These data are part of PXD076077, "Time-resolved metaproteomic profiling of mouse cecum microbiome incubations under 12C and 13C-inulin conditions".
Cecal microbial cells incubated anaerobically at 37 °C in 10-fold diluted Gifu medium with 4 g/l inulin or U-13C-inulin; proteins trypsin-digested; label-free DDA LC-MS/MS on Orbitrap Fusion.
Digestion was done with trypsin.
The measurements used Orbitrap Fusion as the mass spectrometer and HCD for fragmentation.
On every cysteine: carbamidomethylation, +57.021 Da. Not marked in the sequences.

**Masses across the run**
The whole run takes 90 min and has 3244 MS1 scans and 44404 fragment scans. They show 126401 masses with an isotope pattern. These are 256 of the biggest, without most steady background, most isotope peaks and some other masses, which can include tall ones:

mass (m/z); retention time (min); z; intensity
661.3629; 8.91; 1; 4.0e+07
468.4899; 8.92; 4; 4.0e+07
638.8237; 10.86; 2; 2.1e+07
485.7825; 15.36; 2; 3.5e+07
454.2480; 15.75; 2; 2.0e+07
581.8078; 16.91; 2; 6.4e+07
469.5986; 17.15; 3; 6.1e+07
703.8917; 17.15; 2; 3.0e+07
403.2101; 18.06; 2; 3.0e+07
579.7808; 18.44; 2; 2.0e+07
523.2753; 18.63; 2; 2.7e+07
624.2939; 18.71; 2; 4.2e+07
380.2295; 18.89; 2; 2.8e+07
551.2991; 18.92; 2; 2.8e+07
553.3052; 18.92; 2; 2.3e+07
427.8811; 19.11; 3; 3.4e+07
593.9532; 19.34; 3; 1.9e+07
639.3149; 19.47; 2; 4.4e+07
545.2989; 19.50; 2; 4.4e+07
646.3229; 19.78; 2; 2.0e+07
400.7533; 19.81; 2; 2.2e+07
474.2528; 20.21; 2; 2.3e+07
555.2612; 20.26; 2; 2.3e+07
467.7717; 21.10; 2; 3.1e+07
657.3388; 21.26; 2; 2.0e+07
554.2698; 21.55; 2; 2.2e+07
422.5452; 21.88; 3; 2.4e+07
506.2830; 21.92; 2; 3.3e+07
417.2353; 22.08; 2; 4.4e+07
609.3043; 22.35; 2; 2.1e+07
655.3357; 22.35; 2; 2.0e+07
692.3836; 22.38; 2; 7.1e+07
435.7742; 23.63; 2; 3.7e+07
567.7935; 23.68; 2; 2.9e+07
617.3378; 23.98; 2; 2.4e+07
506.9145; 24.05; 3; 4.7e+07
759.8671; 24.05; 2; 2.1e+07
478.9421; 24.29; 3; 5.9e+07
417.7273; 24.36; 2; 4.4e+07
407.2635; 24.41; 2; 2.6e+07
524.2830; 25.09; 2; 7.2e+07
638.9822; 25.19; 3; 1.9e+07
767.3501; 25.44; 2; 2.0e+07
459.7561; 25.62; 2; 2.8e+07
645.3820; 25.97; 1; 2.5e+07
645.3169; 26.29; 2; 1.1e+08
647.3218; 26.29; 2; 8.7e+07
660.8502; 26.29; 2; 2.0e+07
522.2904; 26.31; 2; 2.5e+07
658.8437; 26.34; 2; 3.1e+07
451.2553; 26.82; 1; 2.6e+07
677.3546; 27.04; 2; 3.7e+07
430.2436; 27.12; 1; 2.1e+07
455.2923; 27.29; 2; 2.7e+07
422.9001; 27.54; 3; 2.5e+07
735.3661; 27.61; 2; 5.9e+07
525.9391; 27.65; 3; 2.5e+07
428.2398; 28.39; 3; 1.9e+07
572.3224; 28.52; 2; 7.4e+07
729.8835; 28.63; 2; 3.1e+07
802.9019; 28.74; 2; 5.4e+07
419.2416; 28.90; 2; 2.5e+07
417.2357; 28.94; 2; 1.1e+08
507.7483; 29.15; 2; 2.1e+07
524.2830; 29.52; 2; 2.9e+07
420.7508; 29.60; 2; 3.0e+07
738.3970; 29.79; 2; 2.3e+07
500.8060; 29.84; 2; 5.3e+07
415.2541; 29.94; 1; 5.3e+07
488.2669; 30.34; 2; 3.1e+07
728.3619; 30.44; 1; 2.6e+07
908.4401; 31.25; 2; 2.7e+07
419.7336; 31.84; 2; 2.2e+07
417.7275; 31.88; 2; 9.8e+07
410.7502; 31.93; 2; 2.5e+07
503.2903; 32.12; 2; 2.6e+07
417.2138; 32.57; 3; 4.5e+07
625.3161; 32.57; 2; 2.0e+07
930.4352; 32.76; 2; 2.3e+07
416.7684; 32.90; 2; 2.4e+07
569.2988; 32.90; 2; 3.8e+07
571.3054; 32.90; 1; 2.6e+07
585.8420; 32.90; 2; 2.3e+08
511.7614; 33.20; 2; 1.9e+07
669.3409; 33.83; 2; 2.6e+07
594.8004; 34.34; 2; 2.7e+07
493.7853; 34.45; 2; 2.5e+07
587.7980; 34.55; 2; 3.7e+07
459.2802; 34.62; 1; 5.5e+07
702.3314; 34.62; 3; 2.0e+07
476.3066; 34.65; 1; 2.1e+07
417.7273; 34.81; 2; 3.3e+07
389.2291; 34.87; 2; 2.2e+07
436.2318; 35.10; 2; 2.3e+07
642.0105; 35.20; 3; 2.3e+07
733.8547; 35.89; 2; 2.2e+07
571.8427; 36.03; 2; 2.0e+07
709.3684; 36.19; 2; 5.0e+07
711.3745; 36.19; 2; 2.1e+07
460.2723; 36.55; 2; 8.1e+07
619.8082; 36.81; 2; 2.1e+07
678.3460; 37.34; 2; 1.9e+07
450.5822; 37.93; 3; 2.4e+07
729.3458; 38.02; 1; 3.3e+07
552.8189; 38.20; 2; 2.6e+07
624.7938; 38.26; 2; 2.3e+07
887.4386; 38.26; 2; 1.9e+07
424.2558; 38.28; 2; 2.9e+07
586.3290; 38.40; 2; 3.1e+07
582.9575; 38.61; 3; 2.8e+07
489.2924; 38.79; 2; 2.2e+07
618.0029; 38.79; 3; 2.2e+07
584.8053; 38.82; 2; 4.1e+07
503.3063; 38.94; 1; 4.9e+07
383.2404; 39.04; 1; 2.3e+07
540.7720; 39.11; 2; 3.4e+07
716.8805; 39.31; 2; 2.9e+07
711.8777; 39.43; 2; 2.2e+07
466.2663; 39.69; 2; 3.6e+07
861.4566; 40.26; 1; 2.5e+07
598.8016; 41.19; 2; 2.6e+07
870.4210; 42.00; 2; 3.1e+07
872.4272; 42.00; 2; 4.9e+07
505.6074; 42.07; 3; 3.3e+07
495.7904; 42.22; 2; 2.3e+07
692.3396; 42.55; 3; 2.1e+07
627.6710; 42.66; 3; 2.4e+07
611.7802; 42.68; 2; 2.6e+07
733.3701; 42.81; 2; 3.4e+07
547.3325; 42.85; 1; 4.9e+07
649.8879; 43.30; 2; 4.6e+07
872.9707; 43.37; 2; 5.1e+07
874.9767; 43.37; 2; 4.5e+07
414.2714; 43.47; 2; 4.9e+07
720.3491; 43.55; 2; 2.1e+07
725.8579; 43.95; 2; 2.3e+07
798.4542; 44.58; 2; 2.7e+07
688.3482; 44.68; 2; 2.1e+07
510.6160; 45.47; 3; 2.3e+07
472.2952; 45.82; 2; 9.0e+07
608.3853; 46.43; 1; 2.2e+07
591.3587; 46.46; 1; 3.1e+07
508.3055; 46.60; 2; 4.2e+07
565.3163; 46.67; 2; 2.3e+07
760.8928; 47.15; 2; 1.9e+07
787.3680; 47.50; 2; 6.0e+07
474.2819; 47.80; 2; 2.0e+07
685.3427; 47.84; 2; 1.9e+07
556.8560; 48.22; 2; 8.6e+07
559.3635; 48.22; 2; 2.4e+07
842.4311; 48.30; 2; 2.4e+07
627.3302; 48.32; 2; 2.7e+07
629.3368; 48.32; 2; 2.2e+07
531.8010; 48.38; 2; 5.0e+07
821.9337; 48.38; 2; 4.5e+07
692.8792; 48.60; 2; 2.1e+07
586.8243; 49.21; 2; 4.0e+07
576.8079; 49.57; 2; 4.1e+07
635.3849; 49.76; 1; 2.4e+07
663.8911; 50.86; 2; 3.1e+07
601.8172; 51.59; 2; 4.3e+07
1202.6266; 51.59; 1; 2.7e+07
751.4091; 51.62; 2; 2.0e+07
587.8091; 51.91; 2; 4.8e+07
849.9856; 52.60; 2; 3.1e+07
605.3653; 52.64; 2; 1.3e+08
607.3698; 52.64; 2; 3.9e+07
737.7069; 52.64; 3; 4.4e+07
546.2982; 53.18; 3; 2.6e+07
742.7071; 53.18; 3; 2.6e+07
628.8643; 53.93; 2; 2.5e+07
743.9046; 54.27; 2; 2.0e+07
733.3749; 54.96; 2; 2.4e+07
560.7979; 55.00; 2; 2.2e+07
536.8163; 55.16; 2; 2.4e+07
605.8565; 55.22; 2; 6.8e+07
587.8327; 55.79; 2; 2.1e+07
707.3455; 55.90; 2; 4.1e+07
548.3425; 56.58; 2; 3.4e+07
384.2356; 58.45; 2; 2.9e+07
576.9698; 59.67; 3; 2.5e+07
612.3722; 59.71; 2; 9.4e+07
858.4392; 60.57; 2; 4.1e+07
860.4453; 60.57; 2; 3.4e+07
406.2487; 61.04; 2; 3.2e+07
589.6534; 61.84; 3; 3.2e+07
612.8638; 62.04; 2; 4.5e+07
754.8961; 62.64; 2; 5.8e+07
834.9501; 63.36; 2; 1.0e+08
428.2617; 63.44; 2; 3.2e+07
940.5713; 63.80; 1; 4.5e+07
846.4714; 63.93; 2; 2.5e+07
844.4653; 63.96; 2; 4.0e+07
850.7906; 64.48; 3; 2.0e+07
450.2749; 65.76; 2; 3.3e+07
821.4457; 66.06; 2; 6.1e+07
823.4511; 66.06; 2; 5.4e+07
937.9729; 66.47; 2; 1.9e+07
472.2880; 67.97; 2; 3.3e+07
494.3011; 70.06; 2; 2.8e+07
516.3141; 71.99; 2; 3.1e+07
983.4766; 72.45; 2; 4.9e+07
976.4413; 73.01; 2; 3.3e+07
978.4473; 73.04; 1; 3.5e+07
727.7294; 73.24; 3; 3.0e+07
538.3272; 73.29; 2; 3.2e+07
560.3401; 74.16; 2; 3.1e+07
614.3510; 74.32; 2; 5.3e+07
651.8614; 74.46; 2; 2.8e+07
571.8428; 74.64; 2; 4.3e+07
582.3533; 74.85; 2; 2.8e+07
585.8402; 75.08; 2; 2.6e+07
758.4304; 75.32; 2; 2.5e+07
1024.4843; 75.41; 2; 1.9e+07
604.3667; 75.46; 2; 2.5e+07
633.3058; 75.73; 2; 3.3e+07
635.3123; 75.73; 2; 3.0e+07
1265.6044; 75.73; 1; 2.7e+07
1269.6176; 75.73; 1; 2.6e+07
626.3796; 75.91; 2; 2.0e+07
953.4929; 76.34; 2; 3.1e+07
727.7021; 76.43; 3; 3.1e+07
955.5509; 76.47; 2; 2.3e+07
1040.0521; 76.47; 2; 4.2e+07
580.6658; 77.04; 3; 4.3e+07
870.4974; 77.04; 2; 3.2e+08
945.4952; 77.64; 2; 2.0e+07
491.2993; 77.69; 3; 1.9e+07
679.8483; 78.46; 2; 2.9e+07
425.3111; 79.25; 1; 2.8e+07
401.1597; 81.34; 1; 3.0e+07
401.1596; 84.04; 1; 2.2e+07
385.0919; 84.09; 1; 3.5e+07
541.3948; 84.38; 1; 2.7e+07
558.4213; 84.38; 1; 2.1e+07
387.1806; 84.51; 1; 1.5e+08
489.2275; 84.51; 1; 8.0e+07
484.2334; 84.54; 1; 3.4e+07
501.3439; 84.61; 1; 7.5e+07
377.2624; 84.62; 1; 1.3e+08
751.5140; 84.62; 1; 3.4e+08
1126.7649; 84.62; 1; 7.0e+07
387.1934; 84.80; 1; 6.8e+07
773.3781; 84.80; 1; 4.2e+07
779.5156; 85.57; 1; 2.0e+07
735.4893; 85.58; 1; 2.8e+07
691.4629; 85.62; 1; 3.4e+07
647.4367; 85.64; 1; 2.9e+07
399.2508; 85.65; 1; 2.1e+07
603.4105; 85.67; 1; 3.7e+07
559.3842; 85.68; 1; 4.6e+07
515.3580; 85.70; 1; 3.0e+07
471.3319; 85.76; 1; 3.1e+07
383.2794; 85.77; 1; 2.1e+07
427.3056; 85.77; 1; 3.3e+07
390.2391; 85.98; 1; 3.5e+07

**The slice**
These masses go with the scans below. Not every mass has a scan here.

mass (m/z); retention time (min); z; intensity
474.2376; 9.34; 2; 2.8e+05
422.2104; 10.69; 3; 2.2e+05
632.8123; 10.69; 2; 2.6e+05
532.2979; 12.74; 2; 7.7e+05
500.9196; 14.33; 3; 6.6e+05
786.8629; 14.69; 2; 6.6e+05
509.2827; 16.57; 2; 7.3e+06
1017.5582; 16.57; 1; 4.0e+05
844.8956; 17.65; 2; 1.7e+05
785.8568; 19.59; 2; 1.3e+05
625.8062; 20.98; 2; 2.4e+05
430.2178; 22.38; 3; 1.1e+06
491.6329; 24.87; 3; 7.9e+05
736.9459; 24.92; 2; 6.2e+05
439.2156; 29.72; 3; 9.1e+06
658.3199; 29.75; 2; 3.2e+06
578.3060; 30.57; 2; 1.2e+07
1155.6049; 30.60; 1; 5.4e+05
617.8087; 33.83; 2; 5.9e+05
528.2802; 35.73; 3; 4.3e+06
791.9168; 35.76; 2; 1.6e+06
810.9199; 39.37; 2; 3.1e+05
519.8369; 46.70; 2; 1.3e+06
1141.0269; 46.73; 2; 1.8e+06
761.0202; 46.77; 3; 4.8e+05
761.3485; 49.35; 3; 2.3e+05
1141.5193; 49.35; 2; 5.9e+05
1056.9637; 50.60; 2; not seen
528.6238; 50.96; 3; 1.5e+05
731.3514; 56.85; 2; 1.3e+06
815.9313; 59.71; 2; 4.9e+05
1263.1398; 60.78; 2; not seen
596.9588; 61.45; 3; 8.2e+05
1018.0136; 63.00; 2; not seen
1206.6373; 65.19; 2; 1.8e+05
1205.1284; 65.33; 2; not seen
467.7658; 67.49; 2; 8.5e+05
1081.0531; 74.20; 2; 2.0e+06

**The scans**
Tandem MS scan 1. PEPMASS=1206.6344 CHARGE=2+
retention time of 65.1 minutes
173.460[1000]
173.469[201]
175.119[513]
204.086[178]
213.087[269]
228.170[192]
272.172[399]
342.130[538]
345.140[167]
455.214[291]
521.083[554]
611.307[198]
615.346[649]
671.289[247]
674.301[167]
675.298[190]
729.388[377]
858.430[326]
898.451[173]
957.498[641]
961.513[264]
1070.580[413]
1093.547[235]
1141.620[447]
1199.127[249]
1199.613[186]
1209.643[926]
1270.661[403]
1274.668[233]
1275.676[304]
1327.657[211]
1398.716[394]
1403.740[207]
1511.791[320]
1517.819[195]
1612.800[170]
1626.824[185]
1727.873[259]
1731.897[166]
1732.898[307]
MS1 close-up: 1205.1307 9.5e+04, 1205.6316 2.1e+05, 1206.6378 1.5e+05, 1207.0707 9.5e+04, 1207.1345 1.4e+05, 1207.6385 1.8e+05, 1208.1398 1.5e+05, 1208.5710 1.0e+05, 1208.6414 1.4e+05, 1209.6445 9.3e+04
Suggested sequence: VKPDELTDLQEAIVENPTLER at M+3 (0.99)
Matched peaks: 615.35: y(5) | 957.50: y(8) | 342.13: internal PDE | 175.12: y(1) | 1141.62: y(10) | 1070.58: y(9) | 1270.66: y(11) | 1398.72: y(12) | 729.39: y(6) | 858.43: y(7) | 1511.79: y(13) | 455.21: internal PDEL | 1727.87: y(15) | 671.29: internal PDELTD | 228.17: b(2) | 1626.82: y(14) | 898.45: b(8)

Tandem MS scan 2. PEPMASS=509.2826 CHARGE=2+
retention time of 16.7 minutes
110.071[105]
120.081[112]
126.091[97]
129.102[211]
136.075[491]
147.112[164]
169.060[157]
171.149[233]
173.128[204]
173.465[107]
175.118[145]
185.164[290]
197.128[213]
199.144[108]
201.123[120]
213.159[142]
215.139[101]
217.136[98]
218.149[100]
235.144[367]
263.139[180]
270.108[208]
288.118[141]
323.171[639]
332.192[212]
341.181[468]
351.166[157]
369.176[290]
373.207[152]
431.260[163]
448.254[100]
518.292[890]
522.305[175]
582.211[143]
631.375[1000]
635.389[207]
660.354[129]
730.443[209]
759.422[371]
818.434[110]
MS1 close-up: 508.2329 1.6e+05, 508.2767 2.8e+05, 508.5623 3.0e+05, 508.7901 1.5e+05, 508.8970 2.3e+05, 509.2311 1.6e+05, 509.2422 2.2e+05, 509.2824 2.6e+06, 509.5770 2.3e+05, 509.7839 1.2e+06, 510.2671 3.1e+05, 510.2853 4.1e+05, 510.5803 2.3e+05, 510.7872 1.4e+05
Suggested sequence: EGTVLSVNAK (0.99)
Matched peaks: 631.38: y(6) | 518.29: y(5) | 369.18: b(4)-H2O | 332.19: y(3) | 129.10: y(1)-H2O | 730.44: y(7) | 270.11: b(3)-H2O | 147.11: y(1) | 431.26: y(4) | 169.06: b(2)-H2O | 288.12: b(3) | 201.12: y(2)-NH3 | 218.15: y(2)

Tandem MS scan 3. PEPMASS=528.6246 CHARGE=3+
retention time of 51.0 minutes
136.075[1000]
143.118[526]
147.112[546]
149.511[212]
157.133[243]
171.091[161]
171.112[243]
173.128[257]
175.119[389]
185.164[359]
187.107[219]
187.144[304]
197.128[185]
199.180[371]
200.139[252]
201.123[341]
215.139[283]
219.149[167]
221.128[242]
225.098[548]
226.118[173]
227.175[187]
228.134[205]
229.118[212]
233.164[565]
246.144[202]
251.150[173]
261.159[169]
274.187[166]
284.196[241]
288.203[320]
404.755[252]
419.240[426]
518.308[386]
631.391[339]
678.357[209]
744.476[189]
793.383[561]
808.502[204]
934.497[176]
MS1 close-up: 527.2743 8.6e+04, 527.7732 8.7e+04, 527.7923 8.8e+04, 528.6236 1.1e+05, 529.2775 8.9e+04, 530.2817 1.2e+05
Suggested sequence: SHITFPYHILLDK (0.45); alternatively other (0.55)
Matched peaks: 136.08: imm. Y | 225.10: b(2) | 147.11: y(1)

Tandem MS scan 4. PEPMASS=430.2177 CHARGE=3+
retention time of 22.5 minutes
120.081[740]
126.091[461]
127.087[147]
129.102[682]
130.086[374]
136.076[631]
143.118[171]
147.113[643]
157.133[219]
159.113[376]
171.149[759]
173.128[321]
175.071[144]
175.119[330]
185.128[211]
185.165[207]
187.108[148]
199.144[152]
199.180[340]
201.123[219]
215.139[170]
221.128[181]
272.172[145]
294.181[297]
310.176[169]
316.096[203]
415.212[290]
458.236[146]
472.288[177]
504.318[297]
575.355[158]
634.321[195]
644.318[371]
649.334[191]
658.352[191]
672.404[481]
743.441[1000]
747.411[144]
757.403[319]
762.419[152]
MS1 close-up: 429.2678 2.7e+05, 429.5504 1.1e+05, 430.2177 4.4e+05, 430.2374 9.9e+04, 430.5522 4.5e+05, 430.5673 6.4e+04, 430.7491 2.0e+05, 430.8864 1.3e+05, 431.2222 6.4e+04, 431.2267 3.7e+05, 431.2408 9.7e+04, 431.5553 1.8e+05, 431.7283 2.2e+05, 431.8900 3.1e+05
Suggested sequence: VVDSMLTQHMK (0.99)
Matched peaks: 171.15: a(2) | 129.10: y(1)-H2O | 147.11: y(1) | 130.09: y(1)-NH3 | 644.32: y(5) | 757.40: y(6) | 415.21: y(3) | 199.14: b(2)

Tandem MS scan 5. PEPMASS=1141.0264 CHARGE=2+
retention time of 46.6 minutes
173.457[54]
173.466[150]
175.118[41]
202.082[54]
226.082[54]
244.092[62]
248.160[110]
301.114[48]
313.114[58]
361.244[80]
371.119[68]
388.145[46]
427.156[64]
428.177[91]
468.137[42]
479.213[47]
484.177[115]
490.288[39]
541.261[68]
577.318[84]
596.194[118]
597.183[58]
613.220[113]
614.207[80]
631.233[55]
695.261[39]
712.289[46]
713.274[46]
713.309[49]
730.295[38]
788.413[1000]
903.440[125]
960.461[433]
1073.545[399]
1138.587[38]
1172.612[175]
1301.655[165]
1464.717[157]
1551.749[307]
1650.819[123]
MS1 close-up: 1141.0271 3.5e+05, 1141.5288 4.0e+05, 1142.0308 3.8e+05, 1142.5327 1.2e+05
Suggested sequence: ENSNGEVSYEVLGDPNSEITK (0.99)
Matched peaks: 788.41: y(7) | 960.46: y(9) | 1073.55: y(10) | 1551.75: y(14) | 1172.61: y(11) | 1301.66: y(12) | 1464.72: y(13) | 903.44: y(8) | 1650.82: y(15) | 484.18: b(5)-H2O | 613.22: b(6)-H2O | 248.16: y(2) | 428.18: internal PNSE | 577.32: y(5) | 614.21: b(6)-NH3 | 361.24: y(3) | 541.26: internal PNSEI | 427.16: b(4)-H2O | 244.09: b(2) | 313.11: b(3)-H2O | 631.23: b(6) | 226.08: b(2)-H2O | 202.08: internal NS | 301.11: internal NGE | 479.21: internal EVSY | 713.27: b(7)-NH3 | 712.29: b(7)-H2O | 388.15: internal SNGE | 490.29: y(4) | 730.30: b(7)

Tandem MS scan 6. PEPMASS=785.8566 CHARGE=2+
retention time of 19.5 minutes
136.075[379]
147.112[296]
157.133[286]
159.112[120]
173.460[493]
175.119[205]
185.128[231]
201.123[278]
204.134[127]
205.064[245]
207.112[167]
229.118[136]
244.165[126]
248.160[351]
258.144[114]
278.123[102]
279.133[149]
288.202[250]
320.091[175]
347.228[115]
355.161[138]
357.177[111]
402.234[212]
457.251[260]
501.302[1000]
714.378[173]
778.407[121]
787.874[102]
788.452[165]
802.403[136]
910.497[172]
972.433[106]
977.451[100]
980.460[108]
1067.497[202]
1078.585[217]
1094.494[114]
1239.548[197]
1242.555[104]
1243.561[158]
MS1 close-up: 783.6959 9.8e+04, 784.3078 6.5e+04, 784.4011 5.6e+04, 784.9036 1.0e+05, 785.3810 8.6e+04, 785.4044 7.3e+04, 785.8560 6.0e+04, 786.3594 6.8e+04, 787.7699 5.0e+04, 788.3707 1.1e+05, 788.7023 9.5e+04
Suggested sequence: ALM(ox)GDSSDNYPGVTK (0.99)
Matched peaks: 501.30: y(5) | 136.08: imm. Y | 248.16: y(2) | 147.11: y(1) | 157.13: a(2) | 185.13: b(2) | 1067.50: y(10) | 1239.55: y(12) | 320.09: internal M(ox)GD | 778.41: y(7) | 347.23: y(3) | 258.14: internal GVT | 980.46: y(9)

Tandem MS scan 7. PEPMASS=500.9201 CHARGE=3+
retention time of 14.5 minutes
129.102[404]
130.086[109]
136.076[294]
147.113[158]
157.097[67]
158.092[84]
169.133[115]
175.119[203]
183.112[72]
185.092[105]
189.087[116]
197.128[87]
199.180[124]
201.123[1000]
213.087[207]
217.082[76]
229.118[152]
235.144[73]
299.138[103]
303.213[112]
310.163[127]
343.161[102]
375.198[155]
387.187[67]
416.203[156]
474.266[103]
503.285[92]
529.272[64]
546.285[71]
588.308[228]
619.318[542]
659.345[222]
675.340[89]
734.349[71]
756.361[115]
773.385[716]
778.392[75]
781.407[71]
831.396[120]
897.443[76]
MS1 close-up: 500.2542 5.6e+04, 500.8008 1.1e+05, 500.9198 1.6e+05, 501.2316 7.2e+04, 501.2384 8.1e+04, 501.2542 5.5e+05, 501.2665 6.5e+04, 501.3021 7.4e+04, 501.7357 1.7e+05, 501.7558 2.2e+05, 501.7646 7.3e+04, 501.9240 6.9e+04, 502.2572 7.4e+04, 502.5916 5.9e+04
Suggested sequence: DTPVIEGYHADKR (0.30); alternatively other (0.70)
Matched peaks: 136.08: imm. Y | 175.12: y(1) | 189.09: a(2) | 303.21: y(2) | 158.09: y(1)-NH3 | 217.08: b(2)

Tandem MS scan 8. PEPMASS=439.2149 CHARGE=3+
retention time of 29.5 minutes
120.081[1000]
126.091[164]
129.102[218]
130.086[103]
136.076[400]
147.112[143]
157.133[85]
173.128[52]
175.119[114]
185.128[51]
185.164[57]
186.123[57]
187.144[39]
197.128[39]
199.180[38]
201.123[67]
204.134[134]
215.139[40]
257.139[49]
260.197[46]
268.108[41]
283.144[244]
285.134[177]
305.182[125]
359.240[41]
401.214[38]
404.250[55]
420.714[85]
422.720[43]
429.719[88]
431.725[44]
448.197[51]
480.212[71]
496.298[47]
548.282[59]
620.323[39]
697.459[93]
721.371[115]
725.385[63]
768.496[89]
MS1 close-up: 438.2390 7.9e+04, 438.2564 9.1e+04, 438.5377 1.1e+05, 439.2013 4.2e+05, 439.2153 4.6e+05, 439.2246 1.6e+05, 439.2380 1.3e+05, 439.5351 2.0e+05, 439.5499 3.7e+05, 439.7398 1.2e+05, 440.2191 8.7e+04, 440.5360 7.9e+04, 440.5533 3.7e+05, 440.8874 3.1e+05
Suggested sequence: FYFHTTDVTGK (0.99)
Matched peaks: 120.08: imm. F | 136.08: imm. Y | 283.14: a(2) | 129.10: y(1)-H2O | 285.13: internal FH | 147.11: y(1) | 204.13: y(2) | 305.18: y(3) | 721.37: y(7) | 130.09: y(1)-NH3 | 429.72: y(8)++ | 420.71: y(8)-H2O++ | 201.12: internal VT | 186.12: y(2)-H2O | 404.25: y(4) | 173.13: internal VT-CO | 448.20: internal YFH | 257.14: internal FH-CO | 620.32: y(6)

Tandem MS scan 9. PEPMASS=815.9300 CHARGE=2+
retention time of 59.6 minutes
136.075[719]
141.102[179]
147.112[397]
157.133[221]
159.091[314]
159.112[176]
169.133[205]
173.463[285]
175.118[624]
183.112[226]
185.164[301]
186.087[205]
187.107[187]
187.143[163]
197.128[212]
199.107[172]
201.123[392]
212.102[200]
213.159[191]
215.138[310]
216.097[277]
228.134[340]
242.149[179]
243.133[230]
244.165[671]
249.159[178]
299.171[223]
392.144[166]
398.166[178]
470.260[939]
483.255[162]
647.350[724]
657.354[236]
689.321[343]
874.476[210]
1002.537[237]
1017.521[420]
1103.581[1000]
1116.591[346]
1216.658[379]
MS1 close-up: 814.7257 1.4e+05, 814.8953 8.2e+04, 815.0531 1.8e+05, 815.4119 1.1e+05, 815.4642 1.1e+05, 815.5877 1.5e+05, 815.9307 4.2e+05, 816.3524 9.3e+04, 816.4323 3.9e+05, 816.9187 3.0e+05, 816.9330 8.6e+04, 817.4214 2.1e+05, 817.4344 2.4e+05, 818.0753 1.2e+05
Suggested sequence: GTANAITQNIPFIDR (0.90)
Matched peaks: 1103.58: y(9) | 647.35: y(5) | 175.12: y(1) | 1216.66: y(10) | 1002.54: y(8) | 299.17: internal NAI | 874.48: y(7) | 212.10: b(3)-H2O | 398.17: b(5)-NH3

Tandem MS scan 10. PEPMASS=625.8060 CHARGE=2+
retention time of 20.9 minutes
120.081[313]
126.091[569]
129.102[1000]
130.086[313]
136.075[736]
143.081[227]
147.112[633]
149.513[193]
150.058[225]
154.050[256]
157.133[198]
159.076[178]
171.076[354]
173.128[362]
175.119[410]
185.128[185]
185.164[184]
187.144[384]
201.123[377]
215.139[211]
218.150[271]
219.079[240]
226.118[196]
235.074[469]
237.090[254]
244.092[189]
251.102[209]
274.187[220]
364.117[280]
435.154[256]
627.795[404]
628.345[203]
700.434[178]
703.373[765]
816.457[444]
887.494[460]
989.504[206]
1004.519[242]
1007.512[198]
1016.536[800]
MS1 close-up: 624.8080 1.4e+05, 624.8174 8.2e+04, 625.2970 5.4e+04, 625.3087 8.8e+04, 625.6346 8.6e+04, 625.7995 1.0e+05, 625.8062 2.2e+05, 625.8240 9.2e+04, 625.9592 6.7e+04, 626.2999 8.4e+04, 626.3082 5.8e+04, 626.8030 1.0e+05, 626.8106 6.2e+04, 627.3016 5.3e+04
Suggested sequence: SM(ox)EAISEQALR (0.99)
Matched peaks: 1016.54: y(9) | 703.37: y(6) | 235.07: b(2) | 887.49: y(8) | 816.46: y(7) | 175.12: y(1) | 171.08: b(2)-CH4SO | 364.12: b(3) | 435.15: b(4)

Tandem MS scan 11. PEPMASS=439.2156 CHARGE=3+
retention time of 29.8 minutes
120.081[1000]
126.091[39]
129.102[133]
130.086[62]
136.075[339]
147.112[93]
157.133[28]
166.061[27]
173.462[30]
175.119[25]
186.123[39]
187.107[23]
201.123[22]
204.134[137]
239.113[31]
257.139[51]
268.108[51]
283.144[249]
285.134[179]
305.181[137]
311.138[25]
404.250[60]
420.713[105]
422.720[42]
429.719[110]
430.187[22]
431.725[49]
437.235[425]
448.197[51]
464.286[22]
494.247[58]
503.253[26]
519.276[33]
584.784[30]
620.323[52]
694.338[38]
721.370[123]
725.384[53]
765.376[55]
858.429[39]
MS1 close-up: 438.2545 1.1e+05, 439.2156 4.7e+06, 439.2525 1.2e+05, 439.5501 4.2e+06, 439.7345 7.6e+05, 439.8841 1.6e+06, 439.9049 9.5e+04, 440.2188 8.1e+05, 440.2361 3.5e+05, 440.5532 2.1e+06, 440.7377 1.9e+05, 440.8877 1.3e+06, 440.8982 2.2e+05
Same precursor as scan 8 and at about the same time. Recurring here: that scan's y(1), y(2), y(3), y(4), y(6), y(7) and y(8)++.
Suggested sequence: FYFHTTDVTGK (0.99)
Matched peaks: 120.08: imm. F | 136.08: imm. Y | 283.14: a(2) | 285.13: internal FH | 204.13: y(2) | 305.18: y(3) | 129.10: y(1)-H2O | 721.37: y(7) | 429.72: y(8)++ | 420.71: y(8)-H2O++ | 147.11: y(1) | 130.09: y(1)-NH3 | 404.25: y(4) | 494.25: y(9)-H2O++ | 620.32: y(6) | 257.14: internal FH-CO | 448.20: internal YFH | 186.12: y(2)-H2O | 858.43: y(8) | 519.28: y(5) | 239.11: internal HT | 584.78: y(10)++ | 503.25: y(9)++ | 311.14: b(2) | 187.11: y(2)-NH3 | 201.12: internal VT

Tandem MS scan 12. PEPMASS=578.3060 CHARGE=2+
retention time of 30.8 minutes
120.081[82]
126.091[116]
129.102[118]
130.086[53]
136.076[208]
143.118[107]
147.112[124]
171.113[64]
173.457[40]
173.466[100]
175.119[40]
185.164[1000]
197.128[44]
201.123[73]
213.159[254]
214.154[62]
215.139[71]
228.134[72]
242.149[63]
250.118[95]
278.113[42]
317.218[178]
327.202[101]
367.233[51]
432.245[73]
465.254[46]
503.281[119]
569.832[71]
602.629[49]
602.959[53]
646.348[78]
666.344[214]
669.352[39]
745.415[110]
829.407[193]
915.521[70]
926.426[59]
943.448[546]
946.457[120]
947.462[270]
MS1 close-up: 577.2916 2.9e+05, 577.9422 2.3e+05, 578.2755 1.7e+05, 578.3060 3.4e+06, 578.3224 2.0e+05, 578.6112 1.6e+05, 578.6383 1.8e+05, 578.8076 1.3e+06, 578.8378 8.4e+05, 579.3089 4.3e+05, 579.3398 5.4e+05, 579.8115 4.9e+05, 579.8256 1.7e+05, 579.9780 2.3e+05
Suggested sequence: VINYYADGIK (0.99)
Matched peaks: 185.16: a(2) | 943.45: y(8) | 213.16: b(2) | 666.34: y(6) | 136.08: imm. Y | 829.41: y(7) | 317.22: y(3) | 147.11: y(1) | 503.28: y(5) | 129.10: y(1)-H2O | 143.12: internal GI-CO | 327.20: b(3) | 250.12: internal NY-CO | 432.25: y(4) | 228.13: internal IN | 171.11: internal GI | 926.43: y(8)-NH3 | 130.09: y(1)-NH3 | 278.11: internal NY

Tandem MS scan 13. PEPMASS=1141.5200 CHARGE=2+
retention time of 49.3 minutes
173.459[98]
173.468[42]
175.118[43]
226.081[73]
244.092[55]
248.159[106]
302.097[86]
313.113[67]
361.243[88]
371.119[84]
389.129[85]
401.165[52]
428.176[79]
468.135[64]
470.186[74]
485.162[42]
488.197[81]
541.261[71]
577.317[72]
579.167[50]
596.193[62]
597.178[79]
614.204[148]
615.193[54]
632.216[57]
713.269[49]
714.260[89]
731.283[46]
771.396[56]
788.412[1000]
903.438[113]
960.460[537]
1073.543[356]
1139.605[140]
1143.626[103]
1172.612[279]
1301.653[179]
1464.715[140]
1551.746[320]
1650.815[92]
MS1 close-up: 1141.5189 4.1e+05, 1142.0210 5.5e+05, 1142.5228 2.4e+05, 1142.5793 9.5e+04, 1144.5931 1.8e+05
Relative to scan 5, the neutral mass is about 0.99 Da heavier. Recurring here: scan 5's y(8), y(9), y(10), y(11), y(12), y(13), y(14) and y(15). Shifted by that mass: that scan's b(6) to 632.22, b(7) to 731.28.
Suggested sequence: ENSN(deam)GEVSYEVLGDPNSEITK (0.95)
Matched peaks: 788.41: y(7) | 960.46: y(9) | 1073.54: y(10) | 1551.75: y(14) | 1172.61: y(11) | 1301.65: y(12) | 614.20: b(6)-H2O | 1464.72: y(13) | 903.44: y(8) | 248.16: y(2) | 1650.82: y(15) | 714.26: b(7)-NH3 | 361.24: y(3) | 302.10: internal N(deam)GE | 389.13: internal SN(deam)GE | 428.18: internal PNSE | 226.08: b(2)-H2O | 577.32: y(5) | 541.26: internal PNSEI | 313.11: b(3)-H2O | 632.22: b(6) | 244.09: b(2) | 401.17: internal N(deam)GEV | 713.27: b(7)-H2O | 731.28: b(7) | 485.16: b(5)-H2O

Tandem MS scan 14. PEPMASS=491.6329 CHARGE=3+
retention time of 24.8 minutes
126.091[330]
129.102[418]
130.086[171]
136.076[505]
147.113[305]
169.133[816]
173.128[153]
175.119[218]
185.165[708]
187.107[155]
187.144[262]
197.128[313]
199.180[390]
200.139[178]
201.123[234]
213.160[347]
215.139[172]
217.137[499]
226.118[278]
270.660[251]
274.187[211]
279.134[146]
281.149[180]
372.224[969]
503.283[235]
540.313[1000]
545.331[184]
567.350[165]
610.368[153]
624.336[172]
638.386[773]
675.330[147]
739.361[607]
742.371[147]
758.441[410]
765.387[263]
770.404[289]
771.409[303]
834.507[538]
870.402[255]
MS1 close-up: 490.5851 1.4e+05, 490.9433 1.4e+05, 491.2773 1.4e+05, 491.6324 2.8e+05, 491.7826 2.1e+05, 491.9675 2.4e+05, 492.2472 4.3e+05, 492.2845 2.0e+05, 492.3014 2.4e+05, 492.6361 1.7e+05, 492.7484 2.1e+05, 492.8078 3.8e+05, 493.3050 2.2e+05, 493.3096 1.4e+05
Suggested sequence: KVEPIAPVVPAPQK (0.90)
Matched peaks: 540.31: y(5) | 372.22: y(3) | 638.39: b(6) | 834.51: b(8) | 129.10: y(1)-H2O | 147.11: y(1) | 270.66: y(5)++ | 130.09: y(1)-NH3 | 567.35: b(5)

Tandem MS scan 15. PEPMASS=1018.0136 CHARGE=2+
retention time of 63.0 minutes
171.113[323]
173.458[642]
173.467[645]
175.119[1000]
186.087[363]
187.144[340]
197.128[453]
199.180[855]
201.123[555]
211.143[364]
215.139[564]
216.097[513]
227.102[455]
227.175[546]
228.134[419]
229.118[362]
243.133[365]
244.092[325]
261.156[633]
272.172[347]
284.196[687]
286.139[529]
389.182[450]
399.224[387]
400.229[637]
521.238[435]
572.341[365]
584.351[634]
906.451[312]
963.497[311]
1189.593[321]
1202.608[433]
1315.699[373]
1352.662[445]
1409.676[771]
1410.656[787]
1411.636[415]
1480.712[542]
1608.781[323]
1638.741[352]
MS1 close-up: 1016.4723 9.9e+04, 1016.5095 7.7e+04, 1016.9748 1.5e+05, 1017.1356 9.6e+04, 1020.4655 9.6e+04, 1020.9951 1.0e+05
Suggested sequence: IIGIDLGTTNSCVAVMEGGK (0.90)
Matched peaks: 199.18: a(2) | 284.20: b(3) | 261.16: y(3) | 227.18: b(2) | 286.14: internal GID | 521.24: y(5) | 399.22: internal IGID | 1638.74: y(16) | 244.09: internal EGG

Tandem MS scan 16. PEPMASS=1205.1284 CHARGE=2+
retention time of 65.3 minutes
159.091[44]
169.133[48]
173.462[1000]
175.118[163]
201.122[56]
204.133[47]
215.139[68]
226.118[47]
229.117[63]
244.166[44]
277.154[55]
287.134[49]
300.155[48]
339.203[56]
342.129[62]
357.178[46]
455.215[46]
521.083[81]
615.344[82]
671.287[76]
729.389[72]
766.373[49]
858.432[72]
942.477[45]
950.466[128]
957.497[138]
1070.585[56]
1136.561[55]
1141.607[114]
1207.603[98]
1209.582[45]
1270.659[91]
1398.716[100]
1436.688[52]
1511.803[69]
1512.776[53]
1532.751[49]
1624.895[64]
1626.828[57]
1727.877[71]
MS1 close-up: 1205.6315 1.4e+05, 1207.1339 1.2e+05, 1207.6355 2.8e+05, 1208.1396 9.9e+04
Suggested sequence: VKPDELTDLQEAIVENPTLER (0.99)
Matched peaks: 175.12: y(1) | 957.50: y(8) | 1398.72: y(12) | 1270.66: y(11) | 615.34: y(5) | 671.29: internal PDELTD | 729.39: y(6) | 858.43: y(7) | 1727.88: y(15) | 1511.80: y(13) | 342.13: internal PDE | 1626.83: y(14) | 1070.59: y(9) | 287.13: y(2)-NH3 | 357.18: internal DLQ | 455.22: internal PDEL

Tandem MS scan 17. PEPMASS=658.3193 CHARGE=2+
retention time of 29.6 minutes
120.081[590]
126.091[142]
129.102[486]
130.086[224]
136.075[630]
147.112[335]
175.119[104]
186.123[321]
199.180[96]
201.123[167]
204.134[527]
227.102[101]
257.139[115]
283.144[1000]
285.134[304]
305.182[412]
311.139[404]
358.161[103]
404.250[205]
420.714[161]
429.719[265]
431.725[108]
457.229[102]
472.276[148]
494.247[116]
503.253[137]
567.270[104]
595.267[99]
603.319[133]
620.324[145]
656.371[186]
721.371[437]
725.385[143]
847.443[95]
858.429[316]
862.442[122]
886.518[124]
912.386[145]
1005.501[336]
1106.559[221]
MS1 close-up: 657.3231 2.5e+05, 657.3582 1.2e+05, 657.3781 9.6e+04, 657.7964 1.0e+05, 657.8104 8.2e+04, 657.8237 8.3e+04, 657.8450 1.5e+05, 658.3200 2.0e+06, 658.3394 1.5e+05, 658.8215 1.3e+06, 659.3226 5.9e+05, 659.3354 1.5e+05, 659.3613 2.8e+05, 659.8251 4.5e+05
Same neutral mass as scan 11, in a different charge state and at about the same time. Shared peaks include scan 11's y(2), y(3), y(4), y(6), y(7), y(8), y(8)++ and y(9)++.
Suggested sequence: FYFHTTDVTGK (0.99)
Matched peaks: 283.14: a(2) | 136.08: imm. Y | 120.08: imm. F | 204.13: y(2) | 129.10: y(1)-H2O | 721.37: y(7) | 305.18: y(3) | 311.14: b(2) | 1005.50: y(9) | 147.11: y(1) | 186.12: y(2)-H2O | 858.43: y(8) | 285.13: internal FH | 429.72: y(8)++ | 130.09: y(1)-NH3 | 404.25: y(4) | 201.12: internal VT | 420.71: y(8)-H2O++ | 620.32: y(6) | 912.39: b(7) | 503.25: y(9)++ | 494.25: y(9)-H2O++ | 257.14: internal FH-CO | 567.27: a(4) | 595.27: b(4)

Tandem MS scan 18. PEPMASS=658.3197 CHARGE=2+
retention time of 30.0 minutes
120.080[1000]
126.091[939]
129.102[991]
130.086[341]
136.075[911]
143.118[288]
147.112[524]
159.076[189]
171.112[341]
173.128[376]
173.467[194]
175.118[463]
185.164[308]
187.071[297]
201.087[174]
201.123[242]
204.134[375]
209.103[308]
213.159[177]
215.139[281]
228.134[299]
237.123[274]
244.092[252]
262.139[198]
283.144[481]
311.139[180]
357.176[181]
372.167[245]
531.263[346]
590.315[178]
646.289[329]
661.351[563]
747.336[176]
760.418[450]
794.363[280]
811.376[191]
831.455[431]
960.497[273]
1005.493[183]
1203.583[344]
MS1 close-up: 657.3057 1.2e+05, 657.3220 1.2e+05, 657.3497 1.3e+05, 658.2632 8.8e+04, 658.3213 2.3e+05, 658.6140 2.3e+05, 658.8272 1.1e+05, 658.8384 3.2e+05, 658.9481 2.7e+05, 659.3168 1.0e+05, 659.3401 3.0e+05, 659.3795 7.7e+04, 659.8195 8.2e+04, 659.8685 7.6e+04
Same neutral mass as scan 11, in a different charge state and at about the same time. Shared peaks include that scan's b(2), y(1) and y(2).
Suggested sequence: FYFHTTDVTGK (0.55); alternatively other (0.45)
Matched peaks: 120.08: imm. F | 129.10: y(1)-H2O | 136.08: imm. Y | 147.11: y(1) | 283.14: a(2) | 204.13: y(2) | 130.09: y(1)-NH3 | 1005.49: y(9) | 311.14: b(2)

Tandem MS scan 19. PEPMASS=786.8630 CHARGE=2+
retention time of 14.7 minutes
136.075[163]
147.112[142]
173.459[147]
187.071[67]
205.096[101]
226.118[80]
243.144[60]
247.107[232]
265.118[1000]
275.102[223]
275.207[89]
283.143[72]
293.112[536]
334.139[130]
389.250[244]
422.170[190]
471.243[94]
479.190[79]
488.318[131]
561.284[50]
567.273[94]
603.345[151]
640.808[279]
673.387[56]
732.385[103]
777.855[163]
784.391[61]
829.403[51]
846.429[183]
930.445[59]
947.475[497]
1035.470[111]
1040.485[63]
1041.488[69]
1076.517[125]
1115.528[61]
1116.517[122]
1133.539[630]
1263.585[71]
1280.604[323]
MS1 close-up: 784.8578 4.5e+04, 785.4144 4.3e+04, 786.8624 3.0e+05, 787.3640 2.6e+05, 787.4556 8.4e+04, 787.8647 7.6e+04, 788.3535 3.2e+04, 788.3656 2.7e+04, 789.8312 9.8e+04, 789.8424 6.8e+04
Suggested sequence: no reliable match

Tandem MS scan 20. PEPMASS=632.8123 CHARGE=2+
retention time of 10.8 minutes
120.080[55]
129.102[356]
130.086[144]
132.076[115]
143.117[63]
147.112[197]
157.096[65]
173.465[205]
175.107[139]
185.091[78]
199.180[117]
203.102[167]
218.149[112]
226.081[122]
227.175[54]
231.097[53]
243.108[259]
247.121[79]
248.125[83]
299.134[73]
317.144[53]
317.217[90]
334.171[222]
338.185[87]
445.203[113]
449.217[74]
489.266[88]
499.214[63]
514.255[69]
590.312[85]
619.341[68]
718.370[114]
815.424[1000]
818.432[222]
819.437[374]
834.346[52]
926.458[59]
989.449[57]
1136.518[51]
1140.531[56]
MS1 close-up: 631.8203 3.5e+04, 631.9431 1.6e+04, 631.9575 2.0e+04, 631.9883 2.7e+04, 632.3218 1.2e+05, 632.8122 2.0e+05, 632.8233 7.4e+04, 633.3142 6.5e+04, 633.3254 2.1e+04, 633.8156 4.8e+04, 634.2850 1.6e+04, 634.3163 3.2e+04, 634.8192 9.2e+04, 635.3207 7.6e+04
Suggested sequence: KFNEAVENDAK (0.90)
Matched peaks: 129.10: y(1)-H2O | 147.11: y(1) | 130.09: y(1)-NH3 | 218.15: y(2) | 989.45: y(9) | 120.08: imm. F | 1136.52: y(10)

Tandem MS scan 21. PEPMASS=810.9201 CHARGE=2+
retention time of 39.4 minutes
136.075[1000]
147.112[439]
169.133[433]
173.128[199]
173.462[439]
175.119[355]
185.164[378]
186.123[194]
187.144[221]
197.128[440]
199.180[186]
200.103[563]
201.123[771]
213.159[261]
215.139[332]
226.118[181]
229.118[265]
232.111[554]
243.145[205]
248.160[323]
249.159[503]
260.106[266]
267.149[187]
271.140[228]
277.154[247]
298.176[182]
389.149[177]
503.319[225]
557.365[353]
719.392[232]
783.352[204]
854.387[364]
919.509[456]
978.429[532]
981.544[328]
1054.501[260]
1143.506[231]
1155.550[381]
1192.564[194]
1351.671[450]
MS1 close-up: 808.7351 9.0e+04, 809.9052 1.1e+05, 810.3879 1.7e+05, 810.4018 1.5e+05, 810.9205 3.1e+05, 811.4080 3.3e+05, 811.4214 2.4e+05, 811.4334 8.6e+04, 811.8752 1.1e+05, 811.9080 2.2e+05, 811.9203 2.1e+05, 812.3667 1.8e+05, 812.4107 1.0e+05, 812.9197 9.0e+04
Suggested sequence: no reliable match

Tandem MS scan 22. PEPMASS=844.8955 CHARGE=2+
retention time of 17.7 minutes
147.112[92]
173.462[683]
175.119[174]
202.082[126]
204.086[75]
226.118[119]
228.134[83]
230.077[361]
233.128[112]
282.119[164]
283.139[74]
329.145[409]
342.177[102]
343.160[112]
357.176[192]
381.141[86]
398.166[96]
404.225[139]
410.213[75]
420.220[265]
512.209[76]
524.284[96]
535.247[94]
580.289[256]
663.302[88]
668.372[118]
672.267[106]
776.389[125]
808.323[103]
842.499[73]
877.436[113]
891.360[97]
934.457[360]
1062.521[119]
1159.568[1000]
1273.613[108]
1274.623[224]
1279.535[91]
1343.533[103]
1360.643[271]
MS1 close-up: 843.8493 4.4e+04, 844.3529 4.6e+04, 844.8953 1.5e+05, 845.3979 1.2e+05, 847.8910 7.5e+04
Suggested sequence: NDVSNPQGTLQDGTSR (0.99)
Matched peaks: 1159.57: y(11) | 329.15: b(3) | 230.08: b(2) | 934.46: y(9) | 1360.64: y(13) | 420.22: y(4) | 580.29: y(11)++ | 357.18: internal LQD | 175.12: y(1) | 202.08: a(2) | 776.39: y(7) | 226.12: internal PQ | 1062.52: y(10) | 877.44: y(8) | 1273.61: y(12) | 398.17: b(4)-H2O | 535.25: y(5) | 663.30: y(6) | 512.21: b(5)-H2O | 283.14: internal PQG

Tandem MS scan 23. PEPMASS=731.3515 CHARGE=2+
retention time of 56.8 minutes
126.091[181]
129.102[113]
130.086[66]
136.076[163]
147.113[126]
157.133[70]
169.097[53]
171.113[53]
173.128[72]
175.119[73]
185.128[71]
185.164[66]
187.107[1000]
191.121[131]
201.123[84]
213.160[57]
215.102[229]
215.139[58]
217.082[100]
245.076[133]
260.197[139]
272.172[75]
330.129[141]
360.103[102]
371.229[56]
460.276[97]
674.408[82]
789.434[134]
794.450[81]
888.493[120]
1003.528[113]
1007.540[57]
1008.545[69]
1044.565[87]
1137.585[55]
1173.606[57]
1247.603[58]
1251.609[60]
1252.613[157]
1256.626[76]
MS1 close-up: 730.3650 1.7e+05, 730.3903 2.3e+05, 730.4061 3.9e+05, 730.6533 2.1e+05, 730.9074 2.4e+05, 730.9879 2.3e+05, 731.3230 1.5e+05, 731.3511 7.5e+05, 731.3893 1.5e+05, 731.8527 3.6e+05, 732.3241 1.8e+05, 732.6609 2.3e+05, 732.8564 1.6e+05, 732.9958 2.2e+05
Suggested sequence: DVDEDVDTLAELK (0.99)
Matched peaks: 187.11: a(2) | 215.10: b(2) | 330.13: b(3) | 260.20: y(2) | 789.43: y(7) | 245.08: internal DE | 147.11: y(1) | 1003.53: y(9) | 129.10: y(1)-H2O | 360.10: internal DED | 217.08: internal DT | 460.28: y(4) | 674.41: y(6) | 185.13: internal LA | 157.13: internal LA-CO | 130.09: y(1)-NH3 | 1247.60: y(11) | 215.14: internal TL | 371.23: y(3)-H2O

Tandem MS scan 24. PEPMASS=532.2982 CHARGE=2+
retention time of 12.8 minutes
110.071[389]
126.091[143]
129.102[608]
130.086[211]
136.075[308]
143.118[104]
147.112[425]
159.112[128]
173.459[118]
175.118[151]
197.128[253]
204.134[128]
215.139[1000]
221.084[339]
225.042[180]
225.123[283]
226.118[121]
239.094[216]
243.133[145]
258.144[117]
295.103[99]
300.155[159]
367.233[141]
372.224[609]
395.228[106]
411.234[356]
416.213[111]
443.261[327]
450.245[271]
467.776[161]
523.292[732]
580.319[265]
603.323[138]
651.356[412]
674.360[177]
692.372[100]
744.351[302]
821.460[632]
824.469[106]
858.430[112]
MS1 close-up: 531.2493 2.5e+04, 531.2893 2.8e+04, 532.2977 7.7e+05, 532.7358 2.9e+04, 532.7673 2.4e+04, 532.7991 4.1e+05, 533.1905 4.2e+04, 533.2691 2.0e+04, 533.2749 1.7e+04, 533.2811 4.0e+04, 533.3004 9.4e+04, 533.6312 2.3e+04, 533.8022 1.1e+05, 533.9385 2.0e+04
Suggested sequence: ELGLAHAPQK (0.99)
Matched peaks: 215.14: a(2) | 523.29: parent-H2O++ | 821.46: y(8) | 372.22: y(3) | 129.10: y(1)-H2O | 147.11: y(1) | 651.36: y(6) | 110.07: imm. H | 411.23: y(8)++ | 443.26: y(4) | 225.12: b(2)-H2O | 580.32: y(5) | 130.09: y(1)-NH3 | 674.36: b(7)-H2O | 467.78: y(9)++ | 300.16: b(3) | 243.13: b(2) | 603.32: b(6)-H2O | 226.12: internal PQ | 258.14: y(2)-NH3 | 395.23: b(4)-H2O | 692.37: b(7)

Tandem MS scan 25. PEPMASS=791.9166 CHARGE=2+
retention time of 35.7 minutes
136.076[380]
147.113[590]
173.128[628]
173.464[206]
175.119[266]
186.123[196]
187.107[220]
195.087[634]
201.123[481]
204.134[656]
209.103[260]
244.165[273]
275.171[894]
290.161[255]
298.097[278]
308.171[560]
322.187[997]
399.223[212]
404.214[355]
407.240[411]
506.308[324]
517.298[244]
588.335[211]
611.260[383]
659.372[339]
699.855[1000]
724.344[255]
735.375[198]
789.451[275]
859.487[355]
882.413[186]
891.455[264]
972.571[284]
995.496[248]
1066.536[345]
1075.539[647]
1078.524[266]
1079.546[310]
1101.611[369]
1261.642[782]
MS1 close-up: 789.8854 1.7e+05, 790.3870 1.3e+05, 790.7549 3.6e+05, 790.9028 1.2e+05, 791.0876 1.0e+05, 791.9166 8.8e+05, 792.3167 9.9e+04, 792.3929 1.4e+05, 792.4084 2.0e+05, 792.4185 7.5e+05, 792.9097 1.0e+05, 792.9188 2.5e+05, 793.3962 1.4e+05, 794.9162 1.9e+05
Suggested sequence: IAHCEITVAALEAGK (0.99)
Matched peaks: 699.86: y(13)++ | 322.19: b(3) | 275.17: y(3) | 1261.64: y(12) | 204.13: y(2) | 173.13: internal TV-CO | 147.11: y(1) | 201.12: internal TV | 611.26: b(5) | 1101.61: y(11) | 859.49: y(9) | 404.21: y(4) | 1066.54: b(10) | 659.37: y(7) | 972.57: y(10) | 298.10: internal HC | 209.10: internal AH | 724.34: b(6) | 995.50: b(9) | 517.30: y(5) | 187.11: y(2)-NH3 | 588.34: y(6) | 735.38: y(14)++ | 186.12: y(2)-H2O

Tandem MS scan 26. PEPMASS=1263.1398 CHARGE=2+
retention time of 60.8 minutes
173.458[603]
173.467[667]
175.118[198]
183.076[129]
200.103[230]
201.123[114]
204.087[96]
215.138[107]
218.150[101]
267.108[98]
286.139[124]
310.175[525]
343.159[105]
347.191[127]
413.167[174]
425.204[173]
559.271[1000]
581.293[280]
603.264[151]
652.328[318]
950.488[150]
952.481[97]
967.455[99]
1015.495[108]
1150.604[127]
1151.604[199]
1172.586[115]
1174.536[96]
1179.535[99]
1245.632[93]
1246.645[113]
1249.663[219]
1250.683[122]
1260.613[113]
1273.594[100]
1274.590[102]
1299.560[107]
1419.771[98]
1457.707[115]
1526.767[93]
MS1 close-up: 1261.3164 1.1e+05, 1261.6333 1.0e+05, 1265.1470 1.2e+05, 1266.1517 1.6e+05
Suggested sequence: SPTTTDQDKEAVVSLANIAGVDYK at M+3 (0.90)
Matched peaks: 310.18: y(2) | 652.33: y(6) | 581.29: y(5) | 1249.66: y(12) | 1151.60: y(11) isotope | 425.20: y(3) | 603.26: b(6) | 950.49: y(9) | 1150.60: y(11) | 286.14: b(3) | 343.16: internal AGVD | 1274.59: b(12) isotope | 1273.59: b(12) | 1419.77: y(14) | 1174.54: b(11)

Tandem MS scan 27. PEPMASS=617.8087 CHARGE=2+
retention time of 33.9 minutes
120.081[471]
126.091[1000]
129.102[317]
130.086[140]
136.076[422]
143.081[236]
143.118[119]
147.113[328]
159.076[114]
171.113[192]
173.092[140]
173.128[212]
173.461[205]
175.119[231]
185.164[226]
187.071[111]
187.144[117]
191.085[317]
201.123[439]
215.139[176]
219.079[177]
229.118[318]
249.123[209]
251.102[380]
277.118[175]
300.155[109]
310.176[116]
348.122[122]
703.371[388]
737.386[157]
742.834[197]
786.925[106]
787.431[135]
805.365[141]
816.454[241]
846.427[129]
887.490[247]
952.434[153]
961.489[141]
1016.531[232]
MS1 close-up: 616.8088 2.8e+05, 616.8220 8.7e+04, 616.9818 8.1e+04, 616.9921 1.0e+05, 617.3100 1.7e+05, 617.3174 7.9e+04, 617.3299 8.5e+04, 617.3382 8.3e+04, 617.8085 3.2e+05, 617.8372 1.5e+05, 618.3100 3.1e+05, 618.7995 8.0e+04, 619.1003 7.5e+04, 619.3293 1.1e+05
Against scan 10, this peptide measures about 15.99 Da lighter. The peaks in common include that scan's y(1), y(6), y(7), y(8) and y(9). Moved by the same mass: scan 10's b(2) to 219.08, b(3) to 348.12.
Suggested sequence: SMEAISEQALR (0.99)
Matched peaks: 703.37: y(6) | 191.09: a(2) | 887.49: y(8) | 816.45: y(7) | 1016.53: y(9) | 175.12: y(1) | 219.08: b(2) | 348.12: b(3)

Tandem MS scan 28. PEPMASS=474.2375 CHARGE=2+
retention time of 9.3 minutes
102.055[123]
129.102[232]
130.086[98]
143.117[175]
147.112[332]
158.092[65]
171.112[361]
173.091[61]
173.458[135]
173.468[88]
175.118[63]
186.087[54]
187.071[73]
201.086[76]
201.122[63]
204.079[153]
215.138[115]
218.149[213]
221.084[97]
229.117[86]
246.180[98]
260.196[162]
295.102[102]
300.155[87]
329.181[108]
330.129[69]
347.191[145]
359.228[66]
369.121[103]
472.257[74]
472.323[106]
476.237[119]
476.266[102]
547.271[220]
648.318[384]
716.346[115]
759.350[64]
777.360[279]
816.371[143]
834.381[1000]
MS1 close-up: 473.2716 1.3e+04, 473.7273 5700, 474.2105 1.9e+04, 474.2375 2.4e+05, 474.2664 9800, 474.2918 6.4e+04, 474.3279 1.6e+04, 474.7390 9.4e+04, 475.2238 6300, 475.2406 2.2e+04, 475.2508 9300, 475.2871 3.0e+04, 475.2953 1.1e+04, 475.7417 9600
Suggested sequence: LGETAEEAK (0.99)
Matched peaks: 834.38: y(8) | 648.32: y(6) | 171.11: b(2) | 147.11: y(1) | 777.36: y(7) | 129.10: y(1)-H2O | 547.27: y(5) | 218.15: y(2) | 143.12: a(2) | 347.19: y(3) | 816.37: y(8)-H2O | 102.06: imm. E | 476.24: y(4) | 329.18: y(3)-H2O | 130.09: y(1)-NH3 | 300.16: b(3) | 201.09: internal AE | 187.07: internal GE | 330.13: internal AEE | 759.35: y(7)-H2O | 201.12: y(2)-NH3 | 173.09: internal TA

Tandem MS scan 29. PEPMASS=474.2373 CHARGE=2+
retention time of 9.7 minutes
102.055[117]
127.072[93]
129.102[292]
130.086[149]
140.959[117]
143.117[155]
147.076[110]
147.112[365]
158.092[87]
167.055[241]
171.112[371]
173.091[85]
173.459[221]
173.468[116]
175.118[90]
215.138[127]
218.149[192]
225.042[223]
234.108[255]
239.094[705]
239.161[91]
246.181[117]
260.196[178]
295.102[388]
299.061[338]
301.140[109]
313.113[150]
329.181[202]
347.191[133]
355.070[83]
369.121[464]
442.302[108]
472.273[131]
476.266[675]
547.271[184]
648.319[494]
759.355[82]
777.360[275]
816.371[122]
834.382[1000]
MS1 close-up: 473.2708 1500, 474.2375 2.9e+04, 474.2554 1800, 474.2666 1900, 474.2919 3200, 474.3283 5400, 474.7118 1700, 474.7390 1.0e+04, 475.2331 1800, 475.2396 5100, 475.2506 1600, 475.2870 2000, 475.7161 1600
Same precursor as scan 28 and at about the same time. Recurring here: scan 28's b(2), y(1), y(2), y(3), y(5), y(6), y(7) and y(8).
Suggested sequence: LGETAEEAK (0.99)
Matched peaks: 834.38: y(8) | 648.32: y(6) | 171.11: b(2) | 147.11: y(1) | 129.10: y(1)-H2O | 777.36: y(7) | 329.18: y(3)-H2O | 218.15: y(2) | 547.27: y(5) | 143.12: a(2) | 130.09: y(1)-NH3 | 347.19: y(3) | 816.37: y(8)-H2O | 102.06: imm. E | 759.36: y(7)-H2O

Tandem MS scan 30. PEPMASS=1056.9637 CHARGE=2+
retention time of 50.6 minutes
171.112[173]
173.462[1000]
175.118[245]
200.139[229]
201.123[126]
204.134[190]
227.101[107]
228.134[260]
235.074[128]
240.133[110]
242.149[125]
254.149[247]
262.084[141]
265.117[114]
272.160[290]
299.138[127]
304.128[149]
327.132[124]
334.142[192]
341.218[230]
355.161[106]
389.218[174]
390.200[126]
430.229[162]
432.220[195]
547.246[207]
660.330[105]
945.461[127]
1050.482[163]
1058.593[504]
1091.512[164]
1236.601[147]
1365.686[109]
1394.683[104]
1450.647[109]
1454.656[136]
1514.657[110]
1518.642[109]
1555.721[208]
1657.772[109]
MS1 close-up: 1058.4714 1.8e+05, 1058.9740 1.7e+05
Suggested sequence: LGTYYTDTM(ox)GADFLDNNGK at M+1 (0.90)
Matched peaks: 272.16: b(3) | 254.15: b(3)-H2O | 547.25: y(5) | 432.22: y(4) | 334.14: internal ADF | 204.13: y(2) | 171.11: b(2) | 1050.48: y(10) | 1450.65: y(14)-CH4SO | 660.33: y(6)

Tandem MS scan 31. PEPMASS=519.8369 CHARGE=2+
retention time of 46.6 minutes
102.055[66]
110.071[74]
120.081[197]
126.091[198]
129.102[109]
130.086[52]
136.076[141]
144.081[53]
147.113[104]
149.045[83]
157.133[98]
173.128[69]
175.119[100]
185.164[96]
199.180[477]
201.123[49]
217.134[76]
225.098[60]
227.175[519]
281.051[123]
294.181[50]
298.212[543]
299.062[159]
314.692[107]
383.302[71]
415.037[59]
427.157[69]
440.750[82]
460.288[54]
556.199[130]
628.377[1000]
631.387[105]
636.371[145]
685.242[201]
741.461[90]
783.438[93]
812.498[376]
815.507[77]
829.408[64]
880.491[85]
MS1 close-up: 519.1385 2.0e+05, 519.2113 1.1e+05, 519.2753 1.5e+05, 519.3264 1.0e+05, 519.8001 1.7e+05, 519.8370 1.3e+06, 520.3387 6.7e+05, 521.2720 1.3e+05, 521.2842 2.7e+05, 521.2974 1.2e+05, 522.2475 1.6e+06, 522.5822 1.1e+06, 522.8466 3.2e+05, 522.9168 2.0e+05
Suggested sequence: LLAIPASVVR (0.98)
Matched peaks: 628.38: y(6) | 298.21: b(3) | 227.18: b(2) | 199.18: a(2) | 812.50: y(8) | 314.69: y(6)++ | 175.12: y(1) | 741.46: y(7) | 460.29: y(4)

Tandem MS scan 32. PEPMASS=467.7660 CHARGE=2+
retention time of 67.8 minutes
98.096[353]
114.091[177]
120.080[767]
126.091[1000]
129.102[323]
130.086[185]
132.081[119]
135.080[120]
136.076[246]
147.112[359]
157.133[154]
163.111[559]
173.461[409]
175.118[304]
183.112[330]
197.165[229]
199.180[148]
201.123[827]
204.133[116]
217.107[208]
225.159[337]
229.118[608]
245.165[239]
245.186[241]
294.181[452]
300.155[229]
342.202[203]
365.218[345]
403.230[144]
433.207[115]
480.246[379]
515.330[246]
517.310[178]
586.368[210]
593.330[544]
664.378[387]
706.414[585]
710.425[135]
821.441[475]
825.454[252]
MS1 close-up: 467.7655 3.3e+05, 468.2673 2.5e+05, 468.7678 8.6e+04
Suggested sequence: LDILDAFK (0.99)
Matched peaks: 201.12: a(2) | 120.08: imm. F | 229.12: b(2) | 706.41: y(6) | 593.33: y(5) | 821.44: y(7) | 294.18: y(2) | 480.25: y(4) | 147.11: y(1) | 365.22: y(3) | 129.10: y(1)-H2O | 300.16: internal LDA | 342.20: b(3) | 130.09: y(1)-NH3

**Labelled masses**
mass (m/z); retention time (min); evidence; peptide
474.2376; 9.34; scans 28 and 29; LGETAEEAK
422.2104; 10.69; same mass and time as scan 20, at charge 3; KFNEAVENDAK
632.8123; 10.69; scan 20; KFNEAVENDAK
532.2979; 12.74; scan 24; ELGLAHAPQK
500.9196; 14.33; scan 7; DTPVIEGYHADKR (only a guess)
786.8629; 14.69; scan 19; unknown
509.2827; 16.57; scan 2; EGTVLSVNAK
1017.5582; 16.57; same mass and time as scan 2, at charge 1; EGTVLSVNAK
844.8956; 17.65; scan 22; NDVSNPQGTLQDGTSR
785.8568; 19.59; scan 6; ALM(ox)GDSSDNYPGVTK
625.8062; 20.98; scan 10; SM(ox)EAISEQALR
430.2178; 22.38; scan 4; VVDSMLTQHMK
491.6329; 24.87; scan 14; KVEPIAPVVPAPQK
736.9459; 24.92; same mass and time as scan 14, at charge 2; KVEPIAPVVPAPQK
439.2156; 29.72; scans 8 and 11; FYFHTTDVTGK
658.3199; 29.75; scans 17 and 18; FYFHTTDVTGK
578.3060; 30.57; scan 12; VINYYADGIK
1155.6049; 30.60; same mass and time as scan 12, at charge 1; VINYYADGIK
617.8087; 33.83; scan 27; SMEAISEQALR
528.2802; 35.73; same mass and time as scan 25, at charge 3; IAHCEITVAALEAGK
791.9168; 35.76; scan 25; IAHCEITVAALEAGK
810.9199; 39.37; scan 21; unknown
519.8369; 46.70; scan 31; LLAIPASVVR
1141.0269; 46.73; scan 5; ENSNGEVSYEVLGDPNSEITK
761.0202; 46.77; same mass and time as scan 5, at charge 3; ENSNGEVSYEVLGDPNSEITK
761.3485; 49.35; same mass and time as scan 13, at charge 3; ENSN(deam)GEVSYEVLGDPNSEITK
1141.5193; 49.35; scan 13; ENSN(deam)GEVSYEVLGDPNSEITK
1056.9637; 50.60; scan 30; LGTYYTDTM(ox)GADFLDNNGK at M+1
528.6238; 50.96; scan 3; SHITFPYHILLDK (only a guess)
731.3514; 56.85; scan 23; DVDEDVDTLAELK
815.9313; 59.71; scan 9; GTANAITQNIPFIDR
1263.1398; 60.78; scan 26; SPTTTDQDKEAVVSLANIAGVDYK at M+3
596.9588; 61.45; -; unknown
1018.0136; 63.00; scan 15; IIGIDLGTTNSCVAVMEGGK
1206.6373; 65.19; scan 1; VKPDELTDLQEAIVENPTLER at M+3
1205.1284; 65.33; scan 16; VKPDELTDLQEAIVENPTLER
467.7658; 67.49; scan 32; LDILDAFK
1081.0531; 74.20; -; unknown